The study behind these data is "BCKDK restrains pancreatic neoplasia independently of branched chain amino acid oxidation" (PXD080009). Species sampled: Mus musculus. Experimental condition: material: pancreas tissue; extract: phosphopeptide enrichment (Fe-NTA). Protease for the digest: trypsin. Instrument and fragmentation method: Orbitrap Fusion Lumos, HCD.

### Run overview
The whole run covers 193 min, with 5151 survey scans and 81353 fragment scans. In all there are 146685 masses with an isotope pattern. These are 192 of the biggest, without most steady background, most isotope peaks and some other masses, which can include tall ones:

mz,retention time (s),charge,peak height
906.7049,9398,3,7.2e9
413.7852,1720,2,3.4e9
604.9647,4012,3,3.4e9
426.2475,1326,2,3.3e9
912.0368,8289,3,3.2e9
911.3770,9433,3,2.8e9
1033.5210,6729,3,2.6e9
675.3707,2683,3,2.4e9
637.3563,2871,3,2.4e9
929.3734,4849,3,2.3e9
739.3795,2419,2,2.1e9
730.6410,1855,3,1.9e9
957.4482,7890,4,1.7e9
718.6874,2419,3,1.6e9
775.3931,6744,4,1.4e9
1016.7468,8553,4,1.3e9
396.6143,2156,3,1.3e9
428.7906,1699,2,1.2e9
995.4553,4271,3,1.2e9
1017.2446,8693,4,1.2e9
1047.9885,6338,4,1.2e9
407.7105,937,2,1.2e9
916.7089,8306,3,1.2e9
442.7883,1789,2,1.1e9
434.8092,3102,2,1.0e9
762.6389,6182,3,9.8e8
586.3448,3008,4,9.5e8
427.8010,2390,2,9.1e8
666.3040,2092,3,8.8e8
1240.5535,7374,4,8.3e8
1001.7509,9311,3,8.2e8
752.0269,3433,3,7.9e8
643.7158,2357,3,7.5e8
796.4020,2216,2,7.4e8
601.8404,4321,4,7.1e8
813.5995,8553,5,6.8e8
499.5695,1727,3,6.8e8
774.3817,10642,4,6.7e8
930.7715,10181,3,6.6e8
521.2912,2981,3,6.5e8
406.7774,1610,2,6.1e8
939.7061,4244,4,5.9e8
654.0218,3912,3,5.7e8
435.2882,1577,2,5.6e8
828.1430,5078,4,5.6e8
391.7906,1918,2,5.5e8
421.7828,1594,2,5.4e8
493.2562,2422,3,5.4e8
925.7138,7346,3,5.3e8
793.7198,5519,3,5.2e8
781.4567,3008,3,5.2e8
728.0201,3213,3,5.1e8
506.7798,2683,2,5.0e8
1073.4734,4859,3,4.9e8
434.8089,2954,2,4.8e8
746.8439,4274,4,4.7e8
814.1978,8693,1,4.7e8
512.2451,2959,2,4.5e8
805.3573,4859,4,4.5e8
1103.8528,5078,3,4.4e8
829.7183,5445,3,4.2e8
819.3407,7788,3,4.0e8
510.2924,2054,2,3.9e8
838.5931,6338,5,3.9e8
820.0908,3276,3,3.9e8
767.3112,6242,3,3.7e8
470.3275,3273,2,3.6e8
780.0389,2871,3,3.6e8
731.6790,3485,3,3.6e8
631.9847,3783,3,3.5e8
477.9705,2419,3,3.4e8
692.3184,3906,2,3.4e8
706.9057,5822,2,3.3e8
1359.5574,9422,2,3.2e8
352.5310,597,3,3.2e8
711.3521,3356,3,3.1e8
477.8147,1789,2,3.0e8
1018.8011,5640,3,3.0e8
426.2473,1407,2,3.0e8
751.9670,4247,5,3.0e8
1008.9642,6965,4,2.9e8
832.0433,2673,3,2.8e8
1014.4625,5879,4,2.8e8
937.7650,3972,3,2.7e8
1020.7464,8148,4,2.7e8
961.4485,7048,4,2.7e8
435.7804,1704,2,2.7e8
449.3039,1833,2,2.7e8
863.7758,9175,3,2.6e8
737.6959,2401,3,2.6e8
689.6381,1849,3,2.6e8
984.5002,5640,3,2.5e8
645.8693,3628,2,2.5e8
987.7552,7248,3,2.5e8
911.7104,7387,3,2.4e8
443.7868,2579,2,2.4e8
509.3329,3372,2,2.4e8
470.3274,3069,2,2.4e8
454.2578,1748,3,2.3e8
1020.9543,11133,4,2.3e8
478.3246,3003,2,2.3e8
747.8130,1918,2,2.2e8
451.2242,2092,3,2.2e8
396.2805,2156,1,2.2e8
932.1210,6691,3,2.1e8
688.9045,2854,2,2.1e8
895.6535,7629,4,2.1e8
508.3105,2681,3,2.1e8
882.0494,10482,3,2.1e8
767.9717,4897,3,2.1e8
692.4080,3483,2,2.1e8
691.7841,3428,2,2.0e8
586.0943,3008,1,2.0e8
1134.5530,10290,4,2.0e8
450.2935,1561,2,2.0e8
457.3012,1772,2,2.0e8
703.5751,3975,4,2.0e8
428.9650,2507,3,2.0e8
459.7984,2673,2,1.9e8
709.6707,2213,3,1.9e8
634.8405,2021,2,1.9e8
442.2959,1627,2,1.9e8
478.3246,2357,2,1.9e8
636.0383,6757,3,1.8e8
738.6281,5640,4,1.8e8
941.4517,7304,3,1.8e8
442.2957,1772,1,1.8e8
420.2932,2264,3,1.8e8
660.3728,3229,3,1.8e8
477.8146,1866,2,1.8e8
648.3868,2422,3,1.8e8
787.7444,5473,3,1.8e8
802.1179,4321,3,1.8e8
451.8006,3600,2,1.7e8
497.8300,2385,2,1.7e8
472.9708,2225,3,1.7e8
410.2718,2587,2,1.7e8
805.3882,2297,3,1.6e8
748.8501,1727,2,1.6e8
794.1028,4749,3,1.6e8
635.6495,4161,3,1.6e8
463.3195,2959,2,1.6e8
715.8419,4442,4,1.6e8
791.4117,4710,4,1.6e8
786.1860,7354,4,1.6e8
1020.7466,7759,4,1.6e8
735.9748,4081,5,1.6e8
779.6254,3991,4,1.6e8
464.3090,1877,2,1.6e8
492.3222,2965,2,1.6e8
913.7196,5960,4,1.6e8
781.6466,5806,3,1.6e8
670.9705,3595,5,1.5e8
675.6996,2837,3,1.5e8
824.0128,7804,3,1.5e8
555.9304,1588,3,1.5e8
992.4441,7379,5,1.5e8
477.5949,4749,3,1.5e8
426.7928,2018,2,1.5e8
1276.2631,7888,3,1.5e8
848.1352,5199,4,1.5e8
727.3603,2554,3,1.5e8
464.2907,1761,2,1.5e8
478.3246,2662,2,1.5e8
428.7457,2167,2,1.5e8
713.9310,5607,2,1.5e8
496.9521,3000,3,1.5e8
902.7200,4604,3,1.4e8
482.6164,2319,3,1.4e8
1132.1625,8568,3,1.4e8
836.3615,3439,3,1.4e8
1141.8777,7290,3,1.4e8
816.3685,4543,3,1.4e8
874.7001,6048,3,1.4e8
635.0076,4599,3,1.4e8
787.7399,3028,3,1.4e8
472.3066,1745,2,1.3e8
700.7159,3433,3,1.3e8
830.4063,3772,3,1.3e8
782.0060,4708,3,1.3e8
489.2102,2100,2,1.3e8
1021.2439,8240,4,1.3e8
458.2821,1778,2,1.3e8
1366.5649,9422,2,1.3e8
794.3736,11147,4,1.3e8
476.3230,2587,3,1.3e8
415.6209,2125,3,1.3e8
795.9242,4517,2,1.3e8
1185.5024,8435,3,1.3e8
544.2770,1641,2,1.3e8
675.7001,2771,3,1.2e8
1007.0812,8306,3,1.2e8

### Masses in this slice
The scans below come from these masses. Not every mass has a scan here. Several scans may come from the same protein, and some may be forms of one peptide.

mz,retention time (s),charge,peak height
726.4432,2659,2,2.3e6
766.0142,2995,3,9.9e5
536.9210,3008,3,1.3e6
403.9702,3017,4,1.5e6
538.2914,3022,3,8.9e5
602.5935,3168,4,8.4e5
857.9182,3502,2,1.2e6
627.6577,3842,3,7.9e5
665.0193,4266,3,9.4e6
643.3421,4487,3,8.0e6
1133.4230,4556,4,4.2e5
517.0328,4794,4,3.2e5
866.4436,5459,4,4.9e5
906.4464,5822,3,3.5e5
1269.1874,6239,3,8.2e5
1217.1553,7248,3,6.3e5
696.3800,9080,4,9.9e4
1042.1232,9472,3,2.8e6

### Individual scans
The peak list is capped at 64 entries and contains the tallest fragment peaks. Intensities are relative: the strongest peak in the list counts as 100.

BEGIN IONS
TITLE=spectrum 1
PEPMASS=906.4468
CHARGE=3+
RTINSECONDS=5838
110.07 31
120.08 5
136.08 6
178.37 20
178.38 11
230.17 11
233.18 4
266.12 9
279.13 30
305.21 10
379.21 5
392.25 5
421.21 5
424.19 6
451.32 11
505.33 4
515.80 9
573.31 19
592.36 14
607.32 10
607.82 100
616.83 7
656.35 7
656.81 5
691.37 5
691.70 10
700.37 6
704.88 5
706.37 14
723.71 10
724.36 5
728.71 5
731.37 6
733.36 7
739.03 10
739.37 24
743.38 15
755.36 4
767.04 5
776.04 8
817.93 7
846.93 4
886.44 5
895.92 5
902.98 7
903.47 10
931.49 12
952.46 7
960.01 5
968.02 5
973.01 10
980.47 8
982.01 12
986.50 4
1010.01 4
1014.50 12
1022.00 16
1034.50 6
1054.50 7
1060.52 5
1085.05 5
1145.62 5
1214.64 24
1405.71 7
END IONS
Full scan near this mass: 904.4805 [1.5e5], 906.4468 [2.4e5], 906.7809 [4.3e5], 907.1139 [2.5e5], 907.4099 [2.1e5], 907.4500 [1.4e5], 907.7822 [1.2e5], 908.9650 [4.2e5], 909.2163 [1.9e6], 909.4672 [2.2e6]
Fragment ions:
  110.07 Imm-H
  136.08 Imm-Y
  266.12 internal-HQ
  279.13 y(2)
  305.21 cleaved tag
  379.21 internal-HQL
  392.25 b(1)
  421.21 internal-PPPE
  424.19 internal-GTHQ
  505.33 b(2)
  515.80 b(7)++
  573.31 b(8)++
  592.36 b(3)
  607.82 b(9)-H3PO4++
  656.35 b(10)-H3PO4++
  656.81 b(9)++
  704.88 b(11)-H3PO4++
  817.93 b(13)-H3PO4++
  902.98 b(15)-H3PO4++
  931.49 b(16)-H3PO4++
  980.47 b(16)++
  982.01 b(17)-H3PO4++
  1014.50 y(19)-H3PO4++
  1022.00 b(17)-H2O++
  1145.62 b(8)
  1214.64 b(9)-H3PO4
  1405.71 y(13)
Match: [TMTpro]-SLSPQGRDS[Phospho]PPPEGLGTHQLPY
Estimated confidence: very high, 99%
Source protein: Protein FAM83H (Fam83h, Q148V8)

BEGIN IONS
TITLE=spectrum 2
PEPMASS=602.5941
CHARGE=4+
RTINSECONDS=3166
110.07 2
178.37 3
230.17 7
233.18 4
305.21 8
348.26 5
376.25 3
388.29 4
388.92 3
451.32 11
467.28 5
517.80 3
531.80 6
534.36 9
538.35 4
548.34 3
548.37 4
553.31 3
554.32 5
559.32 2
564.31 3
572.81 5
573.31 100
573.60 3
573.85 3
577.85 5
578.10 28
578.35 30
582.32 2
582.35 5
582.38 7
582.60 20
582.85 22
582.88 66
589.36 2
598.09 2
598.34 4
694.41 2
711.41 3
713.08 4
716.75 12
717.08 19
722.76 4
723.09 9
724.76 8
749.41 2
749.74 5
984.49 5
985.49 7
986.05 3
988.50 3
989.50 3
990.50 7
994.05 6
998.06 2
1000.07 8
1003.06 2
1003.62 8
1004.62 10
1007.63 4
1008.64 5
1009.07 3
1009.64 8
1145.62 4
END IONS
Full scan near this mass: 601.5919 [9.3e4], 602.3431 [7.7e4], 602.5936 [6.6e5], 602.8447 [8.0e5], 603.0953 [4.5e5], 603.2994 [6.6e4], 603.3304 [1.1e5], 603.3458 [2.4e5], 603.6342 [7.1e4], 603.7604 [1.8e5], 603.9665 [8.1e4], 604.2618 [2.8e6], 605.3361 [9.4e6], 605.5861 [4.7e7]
Fragment ions:
  305.21 cleaved tag
  348.26 a(1)
  376.25 b(1)
  388.92 y(5)+++
  451.32 y(1)
  467.28 b(6)++
  531.80 b(7)++
  534.36 y(4)++
  538.35 y(2)
  573.31 b(8)-H3PO4++
  578.10 p-H3PO4++++
  578.35 p-H3PO4++++ iso1
  582.88 y(5)++
  589.36 b(3)
  598.09 p-H2O++++
  598.34 p-NH3++++
  1145.62 b(8)-H3PO4
Match: [TMTpro]-AVNSTRET[Phospho]PPK[TMTpro]SK[TMTpro]
Estimated confidence: very high, 98%
Source protein: Heterochromatin protein 1-binding protein 3 (Hp1bp3, Q3TEA8)

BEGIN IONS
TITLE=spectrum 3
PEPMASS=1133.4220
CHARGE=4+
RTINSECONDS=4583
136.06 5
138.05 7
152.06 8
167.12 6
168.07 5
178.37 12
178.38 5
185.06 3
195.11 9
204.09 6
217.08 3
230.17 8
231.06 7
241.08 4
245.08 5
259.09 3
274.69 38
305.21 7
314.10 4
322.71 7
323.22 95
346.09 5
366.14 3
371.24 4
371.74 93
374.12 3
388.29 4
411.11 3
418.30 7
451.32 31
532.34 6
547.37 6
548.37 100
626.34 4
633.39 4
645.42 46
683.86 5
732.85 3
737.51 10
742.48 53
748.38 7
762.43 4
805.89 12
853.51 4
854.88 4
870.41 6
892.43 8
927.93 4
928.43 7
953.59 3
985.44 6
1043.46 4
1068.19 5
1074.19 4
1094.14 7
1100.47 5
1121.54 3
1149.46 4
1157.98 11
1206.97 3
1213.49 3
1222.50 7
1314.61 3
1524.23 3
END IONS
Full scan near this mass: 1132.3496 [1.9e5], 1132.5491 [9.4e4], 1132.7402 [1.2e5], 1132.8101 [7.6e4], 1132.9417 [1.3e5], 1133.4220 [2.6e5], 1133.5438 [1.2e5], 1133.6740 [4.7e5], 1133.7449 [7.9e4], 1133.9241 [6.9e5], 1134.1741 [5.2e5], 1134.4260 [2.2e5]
Fragment ions:
  167.12 internal-PP-CO
  195.11 internal-PP
  217.08 internal-ES
  231.06 internal-DD
  241.08 internal-EE-H2O
  245.08 internal-DE
  259.09 internal-EE
  274.69 y(2)++
  305.21 cleaved tag
  323.22 y(3)++
  346.09 internal-DDD
  371.74 y(4)++
  374.12 internal-EDE
  451.32 y(1)
  548.37 y(2)
  626.34 b(7)-H3PO4++
  645.42 y(3)
  683.86 b(8)-H3PO4++
  732.85 b(8)++
  737.51 b(1)
  742.48 y(4)
  748.38 b(9)-H3PO4++
  805.89 b(10)-H3PO4++
  853.51 y(5)-H2O
  854.88 b(10)++
  870.41 b(11)-H3PO4++
  927.93 b(12)-H3PO4++
  928.43 b(12)-H3PO4++ iso1
  953.59 b(3)
  985.44 b(13)-H3PO4++
  1100.47 b(15)-H3PO4++
  1149.46 b(15)++
  1157.98 b(16)-H3PO4++
  1206.97 b(16)++
  1222.50 b(17)-H3PO4++
Match: [TMTpro]-K[TMTpro]ESGGS[Phospho]DDEDEDDDDDES[Phospho]S[Phospho]EDS[Phospho]EDEEPPPK[TMTpro]
Estimated confidence: moderate, 80%
Other possibilities: [TMTpro]-K[TMTpro]ES[Phospho]GGSDDEDEDDDDDES[Phospho]S[Phospho]EDS[Phospho]EDEEPPPK[TMTpro], very low, 10%
The doubt is over which residue is modified.
Source protein: Heterochromatin protein 1-binding protein 3 (Hp1bp3, Q3TEA8)

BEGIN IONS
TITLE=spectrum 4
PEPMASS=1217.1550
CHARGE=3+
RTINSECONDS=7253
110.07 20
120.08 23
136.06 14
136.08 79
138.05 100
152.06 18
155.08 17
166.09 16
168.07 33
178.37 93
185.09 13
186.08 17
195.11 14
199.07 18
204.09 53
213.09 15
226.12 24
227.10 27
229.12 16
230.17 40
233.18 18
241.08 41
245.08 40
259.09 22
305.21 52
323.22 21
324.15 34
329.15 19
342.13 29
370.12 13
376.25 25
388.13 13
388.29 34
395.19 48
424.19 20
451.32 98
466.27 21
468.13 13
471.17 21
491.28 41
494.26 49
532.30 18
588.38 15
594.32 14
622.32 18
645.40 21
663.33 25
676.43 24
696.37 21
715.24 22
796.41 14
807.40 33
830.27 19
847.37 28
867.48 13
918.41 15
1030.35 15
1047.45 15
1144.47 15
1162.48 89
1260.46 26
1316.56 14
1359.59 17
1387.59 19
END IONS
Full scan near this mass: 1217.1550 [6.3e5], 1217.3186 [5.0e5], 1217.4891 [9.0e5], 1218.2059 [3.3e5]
Fragment ions:
  120.08 Imm-F
  136.08 Imm-Y
  166.09 y(1)
  226.12 internal-PGA
  305.21 cleaved tag
  324.15 internal-PPE
  329.15 y(2)
  342.13 internal-EDP
  376.25 b(1)
  395.19 internal-APPE
  471.17 internal-PEDE
  491.28 b(2)
  494.26 internal-PPEAV
  663.33 b(4)
  715.24 internal-PEDEED
  847.37 b(6)-H3PO4
  918.41 b(7)-H3PO4
  1047.45 b(8)-H3PO4
  1162.48 b(9)-H3PO4
  1260.46 b(9)
  1316.56 b(11)-H3PO4
  1387.59 b(12)-H3PO4
Match: [TMTpro]-ADGDS[Phospho]DAEDPGAPPEAVGAGQPEDEEDDAEYF
Estimated confidence: high, 90%
Source protein: Suppressor of SWI4 1 homolog (Ppan, Q91YU8)

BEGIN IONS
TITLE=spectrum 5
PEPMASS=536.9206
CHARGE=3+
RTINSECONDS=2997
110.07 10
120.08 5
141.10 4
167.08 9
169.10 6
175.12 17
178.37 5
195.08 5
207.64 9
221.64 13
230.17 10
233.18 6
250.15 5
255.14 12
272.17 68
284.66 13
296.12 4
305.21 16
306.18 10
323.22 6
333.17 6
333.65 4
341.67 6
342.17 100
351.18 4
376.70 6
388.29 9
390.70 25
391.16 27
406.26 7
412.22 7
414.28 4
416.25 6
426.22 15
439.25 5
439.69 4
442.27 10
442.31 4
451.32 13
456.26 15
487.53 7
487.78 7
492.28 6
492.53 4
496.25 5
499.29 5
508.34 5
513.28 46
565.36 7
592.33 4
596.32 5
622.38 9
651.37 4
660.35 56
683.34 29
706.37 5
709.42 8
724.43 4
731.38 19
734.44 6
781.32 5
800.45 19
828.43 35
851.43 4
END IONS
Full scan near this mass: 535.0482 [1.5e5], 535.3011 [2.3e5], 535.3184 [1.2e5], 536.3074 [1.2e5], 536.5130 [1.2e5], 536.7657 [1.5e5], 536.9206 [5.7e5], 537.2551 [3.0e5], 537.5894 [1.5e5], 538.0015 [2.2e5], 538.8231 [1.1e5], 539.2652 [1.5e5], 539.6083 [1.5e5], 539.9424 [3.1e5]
Fragment ions:
  110.07 Imm-H
  120.08 Imm-F
  141.10 internal-PA-CO
  169.10 internal-PA
  175.12 y(1)
  221.64 b(1)++
  250.15 b(2)++
  255.14 y(2)-NH3
  272.17 y(2)
  284.66 b(3)-H3PO4++
  305.21 cleaved tag
  333.65 b(3)++
  342.17 y(3)-NH3
  390.70 b(5)-H3PO4++
  391.16 b(4)++
  414.28 a(1)
  426.22 b(6)-H3PO4++
  439.69 b(5)++
  442.27 b(1)
  456.26 y(4)
  496.25 y(5)-NH3
  499.29 b(2)
  513.28 y(5)
  660.35 y(6)
  683.34 b(4)-H3PO4
  731.38 y(7)
  781.32 b(4)
  828.43 y(8)
  851.43 b(6)-H3PO4
Match: [TMTpro]-HGS[Phospho]DPAFGPSPR
Estimated confidence: very high, 99%
Source protein: Protein FAM83H (Fam83h, Q148V8)

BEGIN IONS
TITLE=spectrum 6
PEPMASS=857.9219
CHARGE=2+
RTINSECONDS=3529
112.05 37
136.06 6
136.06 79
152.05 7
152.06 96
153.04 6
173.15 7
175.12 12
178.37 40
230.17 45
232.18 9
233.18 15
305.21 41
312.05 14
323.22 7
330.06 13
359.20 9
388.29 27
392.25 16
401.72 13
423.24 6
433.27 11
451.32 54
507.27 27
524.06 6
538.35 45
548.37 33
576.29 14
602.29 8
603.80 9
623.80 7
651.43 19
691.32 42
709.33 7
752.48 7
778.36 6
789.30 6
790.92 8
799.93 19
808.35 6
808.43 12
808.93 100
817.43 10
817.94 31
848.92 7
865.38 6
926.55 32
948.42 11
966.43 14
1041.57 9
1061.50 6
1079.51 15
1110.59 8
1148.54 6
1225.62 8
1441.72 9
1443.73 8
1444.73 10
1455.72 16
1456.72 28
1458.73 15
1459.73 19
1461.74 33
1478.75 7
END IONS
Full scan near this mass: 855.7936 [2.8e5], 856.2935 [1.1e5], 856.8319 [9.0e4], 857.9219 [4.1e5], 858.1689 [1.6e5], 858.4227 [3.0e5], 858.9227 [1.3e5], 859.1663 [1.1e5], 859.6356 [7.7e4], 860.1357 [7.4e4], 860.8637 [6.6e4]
Fragment ions:
  305.21 cleaved tag
  392.25 b(1)
  451.32 y(1)
  507.27 b(2)
  538.35 y(2)
  576.29 b(3)-H3PO4
  651.43 y(3)
  691.32 b(4)-H3PO4
  752.48 y(4)
  778.36 b(5)-H3PO4
  789.30 b(4)
  808.93 p-H3PO4++
  848.92 p-H2O++
  865.38 b(6)-H3PO4
  926.55 y(6)
  966.43 b(7)-H3PO4
  1041.57 y(7)
  1079.51 b(8)-H3PO4
  1110.59 y(8)-H3PO4
  1225.62 y(9)-H3PO4
Match: [TMTpro]-SDS[Phospho]DSSTLSK[TMTpro]
Estimated confidence: very high, 99%
Source protein: Protein KIBRA (Wwc1, Q5SXA9)

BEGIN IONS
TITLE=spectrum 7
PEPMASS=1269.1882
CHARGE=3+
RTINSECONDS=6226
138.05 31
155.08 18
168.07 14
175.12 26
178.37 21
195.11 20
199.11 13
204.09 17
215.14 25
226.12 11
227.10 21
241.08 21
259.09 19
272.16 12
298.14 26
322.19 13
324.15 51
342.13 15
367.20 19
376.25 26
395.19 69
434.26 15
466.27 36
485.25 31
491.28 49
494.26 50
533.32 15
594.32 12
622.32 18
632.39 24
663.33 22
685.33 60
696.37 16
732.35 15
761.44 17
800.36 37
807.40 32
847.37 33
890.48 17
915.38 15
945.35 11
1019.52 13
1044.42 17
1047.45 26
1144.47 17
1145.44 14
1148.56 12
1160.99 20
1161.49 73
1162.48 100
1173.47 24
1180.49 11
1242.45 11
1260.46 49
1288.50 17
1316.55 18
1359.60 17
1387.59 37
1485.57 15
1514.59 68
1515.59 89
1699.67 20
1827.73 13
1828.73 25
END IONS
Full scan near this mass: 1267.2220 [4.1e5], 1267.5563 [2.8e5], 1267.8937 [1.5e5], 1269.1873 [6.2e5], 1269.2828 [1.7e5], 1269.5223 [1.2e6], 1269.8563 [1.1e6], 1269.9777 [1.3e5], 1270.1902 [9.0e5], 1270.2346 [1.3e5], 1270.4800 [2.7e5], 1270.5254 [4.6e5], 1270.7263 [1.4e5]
Against scan 4, this peptide measures about 156.10 Da heavier. Shared peaks include that scan's b(1), b(2), b(4) and b(9). Moved by the same mass: that scan's y(1) to 322.19 (y(2) here), y(2) to 485.25 (y(3) here).
Fragment ions:
  155.08 internal-PG
  175.12 y(1)
  195.11 internal-PP
  199.11 internal-PE-CO
  226.12 internal-QP
  227.10 internal-PE
  241.08 internal-EE-H2O
  259.09 internal-EE
  298.14 internal-PEA
  322.19 y(2)
  324.15 internal-PPE
  342.13 internal-EDP
  376.25 b(1)
  395.19 internal-APPE
  485.25 y(3)
  491.28 b(2)
  494.26 internal-PPEAV
  663.33 b(4)
  685.33 y(5)
  732.35 b(5)-H3PO4
  800.36 y(6)
  847.37 b(6)-H3PO4
  915.38 y(7)
  945.35 b(6)
  1044.42 y(8)
  1047.45 b(8)-H3PO4
  1145.44 b(8)
  1160.99 y(21)++
  1162.48 b(9)-H3PO4
  1173.47 y(9)
  1242.45 b(9)-H2O
  1260.46 b(9)
  1288.50 y(10)
  1316.55 b(11)-H3PO4
  1387.59 b(12)-H3PO4
  1485.57 b(12)
  1514.59 y(12)
  1515.59 y(12) iso1
  1699.67 y(14)
  1827.73 y(16)
  1828.73 y(16) iso1
Match: [TMTpro]-ADGDS[Phospho]DAEDPGAPPEAVGAGQPEDEEDDAEYFR
Estimated confidence: very high, 99%
Source protein: Suppressor of SWI4 1 homolog (Ppan, Q91YU8)

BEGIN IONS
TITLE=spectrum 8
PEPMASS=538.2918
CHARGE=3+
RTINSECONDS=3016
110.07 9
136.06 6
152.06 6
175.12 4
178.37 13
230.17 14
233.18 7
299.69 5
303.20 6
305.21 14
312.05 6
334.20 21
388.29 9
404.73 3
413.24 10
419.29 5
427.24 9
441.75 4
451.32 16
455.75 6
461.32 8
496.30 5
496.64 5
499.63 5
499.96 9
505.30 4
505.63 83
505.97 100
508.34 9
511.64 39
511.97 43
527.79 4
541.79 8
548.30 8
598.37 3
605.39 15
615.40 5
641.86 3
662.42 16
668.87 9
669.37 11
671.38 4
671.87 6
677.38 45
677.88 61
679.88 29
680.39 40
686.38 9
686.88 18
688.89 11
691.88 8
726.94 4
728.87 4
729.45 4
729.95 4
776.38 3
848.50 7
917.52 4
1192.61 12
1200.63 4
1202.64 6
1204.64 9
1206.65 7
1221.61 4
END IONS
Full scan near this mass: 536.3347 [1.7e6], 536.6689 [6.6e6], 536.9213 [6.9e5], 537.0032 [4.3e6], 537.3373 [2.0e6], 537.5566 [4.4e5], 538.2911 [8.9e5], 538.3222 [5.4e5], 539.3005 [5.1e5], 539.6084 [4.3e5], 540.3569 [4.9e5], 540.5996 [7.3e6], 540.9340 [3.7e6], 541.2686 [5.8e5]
Fragment ions:
  110.07 Imm-H
  299.69 b(2)++
  303.20 y(3)++
  305.21 cleaved tag
  334.20 b(3)-H3PO4++
  427.24 b(4)-H3PO4++
  451.32 y(1)
  455.75 b(5)-H3PO4++
  461.32 b(1)
  505.63 p-H3PO4+++
  505.97 p-H3PO4+++ iso1
  508.34 y(2)
  527.79 y(7)-H3PO4++
  598.37 b(2)
  605.39 y(3)
  662.42 y(4)
  848.50 y(5)
  917.52 y(6)-H3PO4
Match: [TMTpro]-RHS[Phospho]WGPGK[TMTpro]
Estimated confidence: very high, 99%
Source protein: A-kinase anchor protein 13 (Akap13, E9Q394)

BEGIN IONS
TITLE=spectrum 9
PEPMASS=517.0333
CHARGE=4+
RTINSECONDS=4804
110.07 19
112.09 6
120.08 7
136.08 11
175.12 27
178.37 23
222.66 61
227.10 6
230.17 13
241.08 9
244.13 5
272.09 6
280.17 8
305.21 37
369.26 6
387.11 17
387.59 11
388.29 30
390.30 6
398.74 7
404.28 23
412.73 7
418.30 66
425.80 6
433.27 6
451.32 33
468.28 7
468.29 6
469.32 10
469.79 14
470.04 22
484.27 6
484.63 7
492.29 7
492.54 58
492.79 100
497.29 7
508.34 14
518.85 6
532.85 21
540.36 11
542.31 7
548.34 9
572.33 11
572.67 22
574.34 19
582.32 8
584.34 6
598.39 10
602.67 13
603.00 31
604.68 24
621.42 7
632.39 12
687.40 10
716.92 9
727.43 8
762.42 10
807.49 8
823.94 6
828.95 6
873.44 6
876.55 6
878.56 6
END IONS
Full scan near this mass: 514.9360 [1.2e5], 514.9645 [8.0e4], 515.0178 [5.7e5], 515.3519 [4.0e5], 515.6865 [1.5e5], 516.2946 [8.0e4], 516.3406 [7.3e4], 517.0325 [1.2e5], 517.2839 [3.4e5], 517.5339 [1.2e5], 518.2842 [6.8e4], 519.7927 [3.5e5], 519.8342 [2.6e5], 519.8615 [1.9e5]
Fragment ions:
  112.09 Imm-R-NH3
  175.12 y(1)
  222.66 y(3)++
  280.17 y(4)++
  305.21 cleaved tag
  369.26 b(1)++
  425.80 b(2)++
  469.32 b(3)++
  492.54 p-H3PO4++++
  492.79 p-H3PO4++++ iso1
  542.31 y(4)-NH3
  762.42 b(8)-H3PO4++
Match: [TMTpro]-K[TMTpro]LSC[Carbamidomethyl]S[Phospho]LEDLRR
Estimated confidence: low, 55%
Other possibilities: [TMTpro]-K[TMTpro]LS[Phospho]C[Carbamidomethyl]SLEDLRR, very low, 10%
The doubt is over which residue is modified.
Source protein: Liprin-beta-2 (Ppfibp2, O35711), if the peptide is right

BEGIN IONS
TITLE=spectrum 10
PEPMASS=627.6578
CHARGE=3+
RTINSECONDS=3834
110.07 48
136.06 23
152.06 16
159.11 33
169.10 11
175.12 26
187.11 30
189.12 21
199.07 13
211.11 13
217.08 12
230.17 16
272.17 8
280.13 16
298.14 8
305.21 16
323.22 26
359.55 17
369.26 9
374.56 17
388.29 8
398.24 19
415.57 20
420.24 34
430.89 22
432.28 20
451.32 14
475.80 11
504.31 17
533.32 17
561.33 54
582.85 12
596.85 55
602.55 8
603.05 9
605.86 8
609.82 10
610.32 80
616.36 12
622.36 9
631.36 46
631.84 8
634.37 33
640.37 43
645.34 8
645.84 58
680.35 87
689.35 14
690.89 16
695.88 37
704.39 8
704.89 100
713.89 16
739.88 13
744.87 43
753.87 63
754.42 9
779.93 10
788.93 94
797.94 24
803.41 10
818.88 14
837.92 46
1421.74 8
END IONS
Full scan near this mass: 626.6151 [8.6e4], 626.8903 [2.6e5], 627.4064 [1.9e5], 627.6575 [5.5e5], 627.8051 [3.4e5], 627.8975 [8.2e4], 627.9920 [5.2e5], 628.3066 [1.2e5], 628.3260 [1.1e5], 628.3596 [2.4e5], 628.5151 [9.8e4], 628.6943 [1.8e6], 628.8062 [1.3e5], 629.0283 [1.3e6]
Fragment ions:
  159.11 internal-VS-CO
  169.10 internal-VS-H2O
  187.11 internal-VS
  189.12 y(2)
  199.07 internal-SE-H2O
  217.08 internal-SE
  305.21 cleaved tag
  369.26 b(1)++
  432.28 b(3)-H3PO4++
  475.80 b(4)-H3PO4++
  504.31 b(5)-H3PO4++
  561.33 b(6)-H3PO4++
  596.85 b(7)-H3PO4++
  610.32 b(6)++
  640.37 b(8)-H3PO4++
  645.84 b(7)++
  680.35 b(8)-H2O++
  689.35 b(8)++
  704.89 b(9)-H3PO4++
  744.87 b(9)-H2O++
  753.87 b(9)++
  754.42 b(10)-H3PO4++
  797.94 b(11)-H3PO4++
  803.41 b(10)++
  837.92 b(11)-H2O++
Match: [TMTpro]-K[TMTpro]GS[Phospho]SGNASEVSVA
Estimated confidence: high, 90%
Other possibilities: [TMTpro]-K[TMTpro]GSS[Phospho]GNASEVSVA, very low, 5%
The doubt is over which residue is modified.
Source protein: Cytospin-A (Specc1l, Q2KN98)

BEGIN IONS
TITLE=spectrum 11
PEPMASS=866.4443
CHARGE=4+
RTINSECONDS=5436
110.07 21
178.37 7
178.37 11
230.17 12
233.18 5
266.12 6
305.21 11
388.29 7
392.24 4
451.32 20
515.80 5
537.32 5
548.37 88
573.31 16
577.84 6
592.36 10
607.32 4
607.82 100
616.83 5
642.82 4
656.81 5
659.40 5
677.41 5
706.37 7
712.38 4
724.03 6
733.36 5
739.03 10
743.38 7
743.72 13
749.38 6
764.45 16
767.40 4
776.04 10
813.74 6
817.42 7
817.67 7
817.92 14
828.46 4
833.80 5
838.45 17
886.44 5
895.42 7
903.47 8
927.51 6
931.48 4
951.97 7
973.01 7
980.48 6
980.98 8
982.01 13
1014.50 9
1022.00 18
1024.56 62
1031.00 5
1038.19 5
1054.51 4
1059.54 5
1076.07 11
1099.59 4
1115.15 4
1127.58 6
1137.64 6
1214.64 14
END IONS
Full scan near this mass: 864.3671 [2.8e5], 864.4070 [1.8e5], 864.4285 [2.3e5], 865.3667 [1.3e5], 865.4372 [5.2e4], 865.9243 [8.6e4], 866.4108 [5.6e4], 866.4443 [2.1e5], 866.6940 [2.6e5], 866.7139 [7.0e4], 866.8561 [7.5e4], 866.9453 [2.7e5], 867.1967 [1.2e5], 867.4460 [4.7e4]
Relative to scan 1, the neutral mass is about 745.43 Da heavier. The peaks in common include scan 1's b(1), b(3), b(7)++, b(8)++, b(9)++ and b(16)++. Moved by the same mass: scan 1's y(2) to 1024.56 (y(6) here).
Fragment ions:
  110.07 Imm-H
  266.12 internal-HQ
  305.21 cleaved tag
  392.24 b(1)
  451.32 y(1)
  515.80 b(7)++
  548.37 y(2)
  573.31 b(8)++
  592.36 b(3)
  607.82 b(9)-H3PO4++
  656.81 b(9)++
  659.40 y(3)-H2O
  677.41 y(3)
  733.36 b(18)+++
  764.45 y(4)
  776.04 b(19)+++
  813.74 b(20)+++
  817.92 b(13)-H3PO4++
  828.46 y(12)-H2O++
  895.42 b(14)++
  927.51 y(5)
  931.48 b(16)-H3PO4++
  951.97 b(15)++
  980.48 b(16)++
  980.98 b(16)++ iso1
  982.01 b(17)-H3PO4++
  1022.00 b(17)-H2O++
  1024.56 y(6)
  1031.00 b(17)++
  1076.07 y(17)++
  1137.64 y(7)
  1214.64 b(9)-H3PO4
Match: [TMTpro]-SLSPQGRDS[Phospho]PPPEGLGTHQLPYSEPK[TMTpro]
Estimated confidence: very high, 99%
Source protein: Protein FAM83H (Fam83h, Q148V8)

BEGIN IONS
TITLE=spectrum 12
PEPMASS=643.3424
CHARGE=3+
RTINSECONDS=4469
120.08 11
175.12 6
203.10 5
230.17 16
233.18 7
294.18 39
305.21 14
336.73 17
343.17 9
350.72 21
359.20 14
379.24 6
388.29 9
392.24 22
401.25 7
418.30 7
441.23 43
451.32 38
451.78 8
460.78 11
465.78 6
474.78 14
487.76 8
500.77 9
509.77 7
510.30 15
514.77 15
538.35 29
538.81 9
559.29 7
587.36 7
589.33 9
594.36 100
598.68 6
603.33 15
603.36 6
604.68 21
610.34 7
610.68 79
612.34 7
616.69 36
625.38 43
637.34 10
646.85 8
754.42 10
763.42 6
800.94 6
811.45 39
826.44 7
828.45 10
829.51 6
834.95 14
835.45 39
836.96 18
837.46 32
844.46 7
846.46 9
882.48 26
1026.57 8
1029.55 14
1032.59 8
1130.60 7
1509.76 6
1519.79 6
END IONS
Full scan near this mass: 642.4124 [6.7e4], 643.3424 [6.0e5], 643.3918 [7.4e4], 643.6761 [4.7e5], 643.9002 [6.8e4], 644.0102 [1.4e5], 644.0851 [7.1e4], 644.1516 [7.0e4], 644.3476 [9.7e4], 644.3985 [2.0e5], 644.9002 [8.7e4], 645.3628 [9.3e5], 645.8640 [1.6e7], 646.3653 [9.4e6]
Fragment ions:
  120.08 Imm-F
  294.18 b(3)-H3PO4++
  305.21 cleaved tag
  343.17 b(3)++
  350.72 b(4)-H3PO4++
  401.25 b(5)-H3PO4++
  441.23 b(5)-H2O++
  451.32 y(1)
  474.78 b(6)-H3PO4++
  510.30 b(7)-H3PO4++
  514.77 b(6)-H2O++
  538.35 y(2)
  538.81 b(8)-H3PO4++
  559.29 b(7)++
  587.36 b(3)-H3PO4
  603.33 b(9)-H3PO4++
  610.68 p-H3PO4+++
  625.38 y(3)
  637.34 p-H2O+++
  646.85 b(10)-H3PO4++
  754.42 y(4)
  811.45 y(5)
  882.48 y(6)
  1029.55 y(7)
  1130.60 y(8)
Match: [TMTpro]-RGS[Phospho]LTFAGESSK[TMTpro]
Estimated confidence: very high, 99%
Source protein: Protein FAM83H (Fam83h, Q148V8)

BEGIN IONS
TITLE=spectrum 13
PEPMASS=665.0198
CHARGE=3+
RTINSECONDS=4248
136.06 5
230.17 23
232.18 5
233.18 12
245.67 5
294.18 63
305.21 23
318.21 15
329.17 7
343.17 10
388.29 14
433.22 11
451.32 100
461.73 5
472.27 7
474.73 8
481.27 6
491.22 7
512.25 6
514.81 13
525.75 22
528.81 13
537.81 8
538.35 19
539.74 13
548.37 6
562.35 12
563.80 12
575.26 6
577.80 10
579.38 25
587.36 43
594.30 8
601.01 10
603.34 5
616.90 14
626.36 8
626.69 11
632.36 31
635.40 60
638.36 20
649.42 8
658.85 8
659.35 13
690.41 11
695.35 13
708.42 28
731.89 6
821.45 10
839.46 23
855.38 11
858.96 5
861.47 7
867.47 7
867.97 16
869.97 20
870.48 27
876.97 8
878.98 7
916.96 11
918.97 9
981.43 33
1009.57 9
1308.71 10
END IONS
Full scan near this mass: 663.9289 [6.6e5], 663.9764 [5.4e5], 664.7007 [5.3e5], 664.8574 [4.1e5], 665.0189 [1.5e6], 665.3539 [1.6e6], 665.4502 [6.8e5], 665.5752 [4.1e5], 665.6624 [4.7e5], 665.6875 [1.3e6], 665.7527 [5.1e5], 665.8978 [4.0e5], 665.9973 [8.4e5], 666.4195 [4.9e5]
Fragment ions:
  294.18 b(3)-H3PO4++
  305.21 cleaved tag
  343.17 b(3)++
  433.22 b(5)-H2O++
  451.32 y(1)
  472.27 b(7)-H3PO4++
  512.25 b(7)-H2O++
  528.81 b(8)-H3PO4++
  562.35 y(2)-NH3
  577.80 b(8)++
  579.38 y(2)
  587.36 b(3)-H3PO4
  632.36 p-H3PO4+++
  658.85 b(10)-H3PO4++
  690.41 y(3)-H2O
  708.42 y(3)
  821.45 y(4)-H2O
  839.46 y(4)
  1009.57 y(6)
  1308.71 y(9)
Match: [TMTpro]-RGS[Phospho]PTTGLMEQK[TMTpro]
Estimated confidence: very high, 99%
Source protein: Protein FAM83H (Fam83h, Q148V8)

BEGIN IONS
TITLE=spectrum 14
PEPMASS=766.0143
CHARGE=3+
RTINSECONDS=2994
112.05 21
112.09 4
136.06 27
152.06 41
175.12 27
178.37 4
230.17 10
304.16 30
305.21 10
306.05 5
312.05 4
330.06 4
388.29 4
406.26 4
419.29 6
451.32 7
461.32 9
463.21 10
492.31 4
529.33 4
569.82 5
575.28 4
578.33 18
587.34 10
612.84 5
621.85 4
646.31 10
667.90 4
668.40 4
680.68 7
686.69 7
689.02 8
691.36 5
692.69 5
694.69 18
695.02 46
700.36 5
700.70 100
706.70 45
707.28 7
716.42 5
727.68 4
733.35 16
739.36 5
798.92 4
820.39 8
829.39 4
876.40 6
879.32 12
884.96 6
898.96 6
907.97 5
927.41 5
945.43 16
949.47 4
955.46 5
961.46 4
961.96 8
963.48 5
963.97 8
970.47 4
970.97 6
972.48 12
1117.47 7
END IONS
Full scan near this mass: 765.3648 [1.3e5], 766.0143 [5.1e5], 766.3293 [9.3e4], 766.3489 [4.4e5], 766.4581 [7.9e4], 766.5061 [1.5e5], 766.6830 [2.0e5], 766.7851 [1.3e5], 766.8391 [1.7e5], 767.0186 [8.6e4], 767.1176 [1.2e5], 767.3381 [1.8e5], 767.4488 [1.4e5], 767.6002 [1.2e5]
Fragment ions:
  112.09 Imm-R-NH3
  175.12 y(1)
  304.16 y(2)
  305.21 cleaved tag
  461.32 b(1)
  492.31 b(6)-H3PO4++
  575.28 y(5)
  578.33 b(8)-H3PO4++
  646.31 y(6)
  733.35 p-H3PO4+++
  876.40 y(8)
  945.43 y(9)-H3PO4
  1117.47 y(11)-H3PO4
Match: [TMTpro]-RPS[Phospho]LSRGDS[Phospho]TEAAAEER
Estimated confidence: low, 45%
Other possibilities: [TMTpro]-RPSLS[Phospho]RGDS[Phospho]TEAAAEER, very low, 35%; [TMTpro]-RPS[Phospho]LSRGDST[Phospho]EAAAEER, very low, 10%; [TMTpro]-RPSLS[Phospho]RGDST[Phospho]EAAAEER, very low, 5%
The doubt is over which residue is modified.
Source protein: Protein FAM83H (Fam83h, Q148V8)

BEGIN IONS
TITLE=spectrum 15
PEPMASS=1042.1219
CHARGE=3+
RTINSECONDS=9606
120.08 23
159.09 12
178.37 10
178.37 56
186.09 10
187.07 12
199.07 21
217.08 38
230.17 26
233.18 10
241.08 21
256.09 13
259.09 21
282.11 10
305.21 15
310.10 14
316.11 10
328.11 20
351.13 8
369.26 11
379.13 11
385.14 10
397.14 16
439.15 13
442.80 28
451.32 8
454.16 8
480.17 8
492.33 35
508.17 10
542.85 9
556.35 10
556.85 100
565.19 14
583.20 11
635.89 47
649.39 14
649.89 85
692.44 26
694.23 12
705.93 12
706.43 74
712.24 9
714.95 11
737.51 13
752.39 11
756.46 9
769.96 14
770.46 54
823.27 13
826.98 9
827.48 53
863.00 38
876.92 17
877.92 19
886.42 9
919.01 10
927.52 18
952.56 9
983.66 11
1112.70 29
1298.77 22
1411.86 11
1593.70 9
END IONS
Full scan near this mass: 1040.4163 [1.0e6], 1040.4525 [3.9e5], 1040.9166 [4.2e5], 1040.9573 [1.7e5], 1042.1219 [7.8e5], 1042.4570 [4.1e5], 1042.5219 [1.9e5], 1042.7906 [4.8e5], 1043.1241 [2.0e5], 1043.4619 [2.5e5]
Fragment ions:
  120.08 Imm-F
  159.09 Imm-W
  186.09 internal-NA
  187.07 internal-EG
  217.08 y(2)-H2O
  241.08 internal-EE-H2O
  259.09 internal-EE
  305.21 cleaved tag
  316.11 internal-EGE
  369.26 b(1)++
  442.80 b(2)++
  492.33 b(3)++
  556.85 b(4)++
  649.89 b(5)++
  706.43 b(6)++
  737.51 b(1)
  770.46 b(7)++
  827.48 b(8)++
  863.00 b(9)++
  919.01 b(10)-NH3++
  927.52 b(10)++
  983.66 b(3)
  1112.70 b(4)
  1298.77 b(5)
  1411.86 b(6)
Match: [TMTpro]-K[TMTpro]FVEWLQNAEEES[Phospho]ES[Phospho]EGEES
Estimated confidence: low, 50%
Other possibilities: [TMTpro]-K[TMTpro]FVEWLQNAEEES[Phospho]ESEGEES[Phospho], very low, 25%; [TMTpro]-K[TMTpro]FVEWLQNAEEESES[Phospho]EGEES[Phospho], very low, 25%
The doubt is over which residue is modified.
Source protein: eIF5-mimic protein 1 (Bzw2, Q91VK1)

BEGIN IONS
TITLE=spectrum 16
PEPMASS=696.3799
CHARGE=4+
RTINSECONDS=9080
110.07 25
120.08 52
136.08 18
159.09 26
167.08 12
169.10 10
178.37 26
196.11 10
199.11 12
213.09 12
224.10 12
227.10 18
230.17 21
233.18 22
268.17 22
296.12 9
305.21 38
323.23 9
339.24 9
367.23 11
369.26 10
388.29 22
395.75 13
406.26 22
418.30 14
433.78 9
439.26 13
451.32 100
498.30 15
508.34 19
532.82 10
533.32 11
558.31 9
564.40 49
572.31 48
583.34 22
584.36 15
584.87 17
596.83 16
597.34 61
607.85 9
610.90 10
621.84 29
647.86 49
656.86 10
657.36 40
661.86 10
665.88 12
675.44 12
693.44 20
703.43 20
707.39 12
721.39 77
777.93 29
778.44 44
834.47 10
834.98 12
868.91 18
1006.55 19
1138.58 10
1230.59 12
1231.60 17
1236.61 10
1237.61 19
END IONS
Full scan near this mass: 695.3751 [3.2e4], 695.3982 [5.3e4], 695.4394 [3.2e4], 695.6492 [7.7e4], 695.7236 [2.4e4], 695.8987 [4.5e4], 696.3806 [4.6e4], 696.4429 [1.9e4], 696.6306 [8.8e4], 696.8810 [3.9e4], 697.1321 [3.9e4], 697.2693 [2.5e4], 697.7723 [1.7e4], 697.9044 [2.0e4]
Fragment ions:
  110.07 Imm-H
  120.08 Imm-F
  199.11 internal-PE-CO
  227.10 internal-PE
  305.21 cleaved tag
  395.75 y(4)++
  406.26 b(1)
  451.32 y(1)
  564.40 y(2)
  572.31 b(7)++
  621.84 b(8)++
  657.36 b(9)++
  675.44 y(3)-H2O
  693.44 y(3)
  721.39 b(10)++
  777.93 b(11)++
  778.44 b(4)
  834.47 b(12)++
  834.98 b(12)++ iso1
  1006.55 b(6)
Match: [TMTpro]-TPFQVEHVAQLLTGS[Phospho]PELK[TMTpro]
Estimated confidence: moderate, 80%
Other possibilities: [TMTpro]-TPFQVEHVAQLLT[Phospho]GSPELK[TMTpro], very low, 15%
The doubt is over which residue is modified.
Source protein: m7GpppX diphosphatase (Dcps, Q9DAR7)

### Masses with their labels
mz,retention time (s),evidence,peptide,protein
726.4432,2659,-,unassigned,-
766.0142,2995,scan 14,[TMTpro]-RPS[Phospho]LSRGDS[Phospho]TEAAAEER (site uncertain),Fam83h
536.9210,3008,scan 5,[TMTpro]-HGS[Phospho]DPAFGPSPR,Fam83h
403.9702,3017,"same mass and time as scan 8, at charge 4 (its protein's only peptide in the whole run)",[TMTpro]-RHS[Phospho]WGPGK[TMTpro],Akap13 (rests on one peptide)
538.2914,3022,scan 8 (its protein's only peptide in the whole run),[TMTpro]-RHS[Phospho]WGPGK[TMTpro],Akap13 (rests on one peptide)
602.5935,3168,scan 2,[TMTpro]-AVNSTRET[Phospho]PPK[TMTpro]SK[TMTpro],Hp1bp3
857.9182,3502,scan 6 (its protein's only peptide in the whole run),[TMTpro]-SDS[Phospho]DSSTLSK[TMTpro],Wwc1 (rests on one peptide)
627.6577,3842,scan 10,[TMTpro]-K[TMTpro]GS[Phospho]SGNASEVSVA (site uncertain),Specc1l
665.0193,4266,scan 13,[TMTpro]-RGS[Phospho]PTTGLMEQK[TMTpro],Fam83h
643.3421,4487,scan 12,[TMTpro]-RGS[Phospho]LTFAGESSK[TMTpro],Fam83h
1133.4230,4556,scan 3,[TMTpro]-K[TMTpro]ESGGS[Phospho]DDEDEDDDDDES[Phospho]S[Phospho]EDS[Phospho]EDEEPPPK[TMTpro] (site uncertain),Hp1bp3
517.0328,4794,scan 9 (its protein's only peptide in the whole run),[TMTpro]-K[TMTpro]LSC[Carbamidomethyl]S[Phospho]LEDLRR (uncertain),"Ppfibp2, if the peptide is right (rests on one peptide)"
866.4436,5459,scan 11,[TMTpro]-SLSPQGRDS[Phospho]PPPEGLGTHQLPYSEPK[TMTpro],Fam83h
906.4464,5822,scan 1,[TMTpro]-SLSPQGRDS[Phospho]PPPEGLGTHQLPY,Fam83h
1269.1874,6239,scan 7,[TMTpro]-ADGDS[Phospho]DAEDPGAPPEAVGAGQPEDEEDDAEYFR,Ppan
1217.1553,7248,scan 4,[TMTpro]-ADGDS[Phospho]DAEDPGAPPEAVGAGQPEDEEDDAEYF,Ppan
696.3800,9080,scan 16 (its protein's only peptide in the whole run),[TMTpro]-TPFQVEHVAQLLTGS[Phospho]PELK[TMTpro] (site uncertain),Dcps (rests on one peptide)
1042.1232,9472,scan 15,[TMTpro]-K[TMTpro]FVEWLQNAEEES[Phospho]ES[Phospho]EGEES (site uncertain),Bzw2

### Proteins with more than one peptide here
- Scans 1, 5, 11, 12, 13 and 14: 6 peptides of Protein FAM83H (Fam83h, Q148V8). These scans cover residues 520-531, 833-858, 924-935, 968-979 and 1033-1049 of its 1209 residues.
- Scans 2 and 3: 2 peptides of Heterochromatin protein 1-binding protein 3 (Hp1bp3, Q3TEA8). These scans cover residues 44-56 and 426-455 of its 554 residues.
- Scans 4 and 7: 2 peptides of Suppressor of SWI4 1 homolog (Ppan, Q91YU8). These scans cover residues 358-390 of its 470 residues.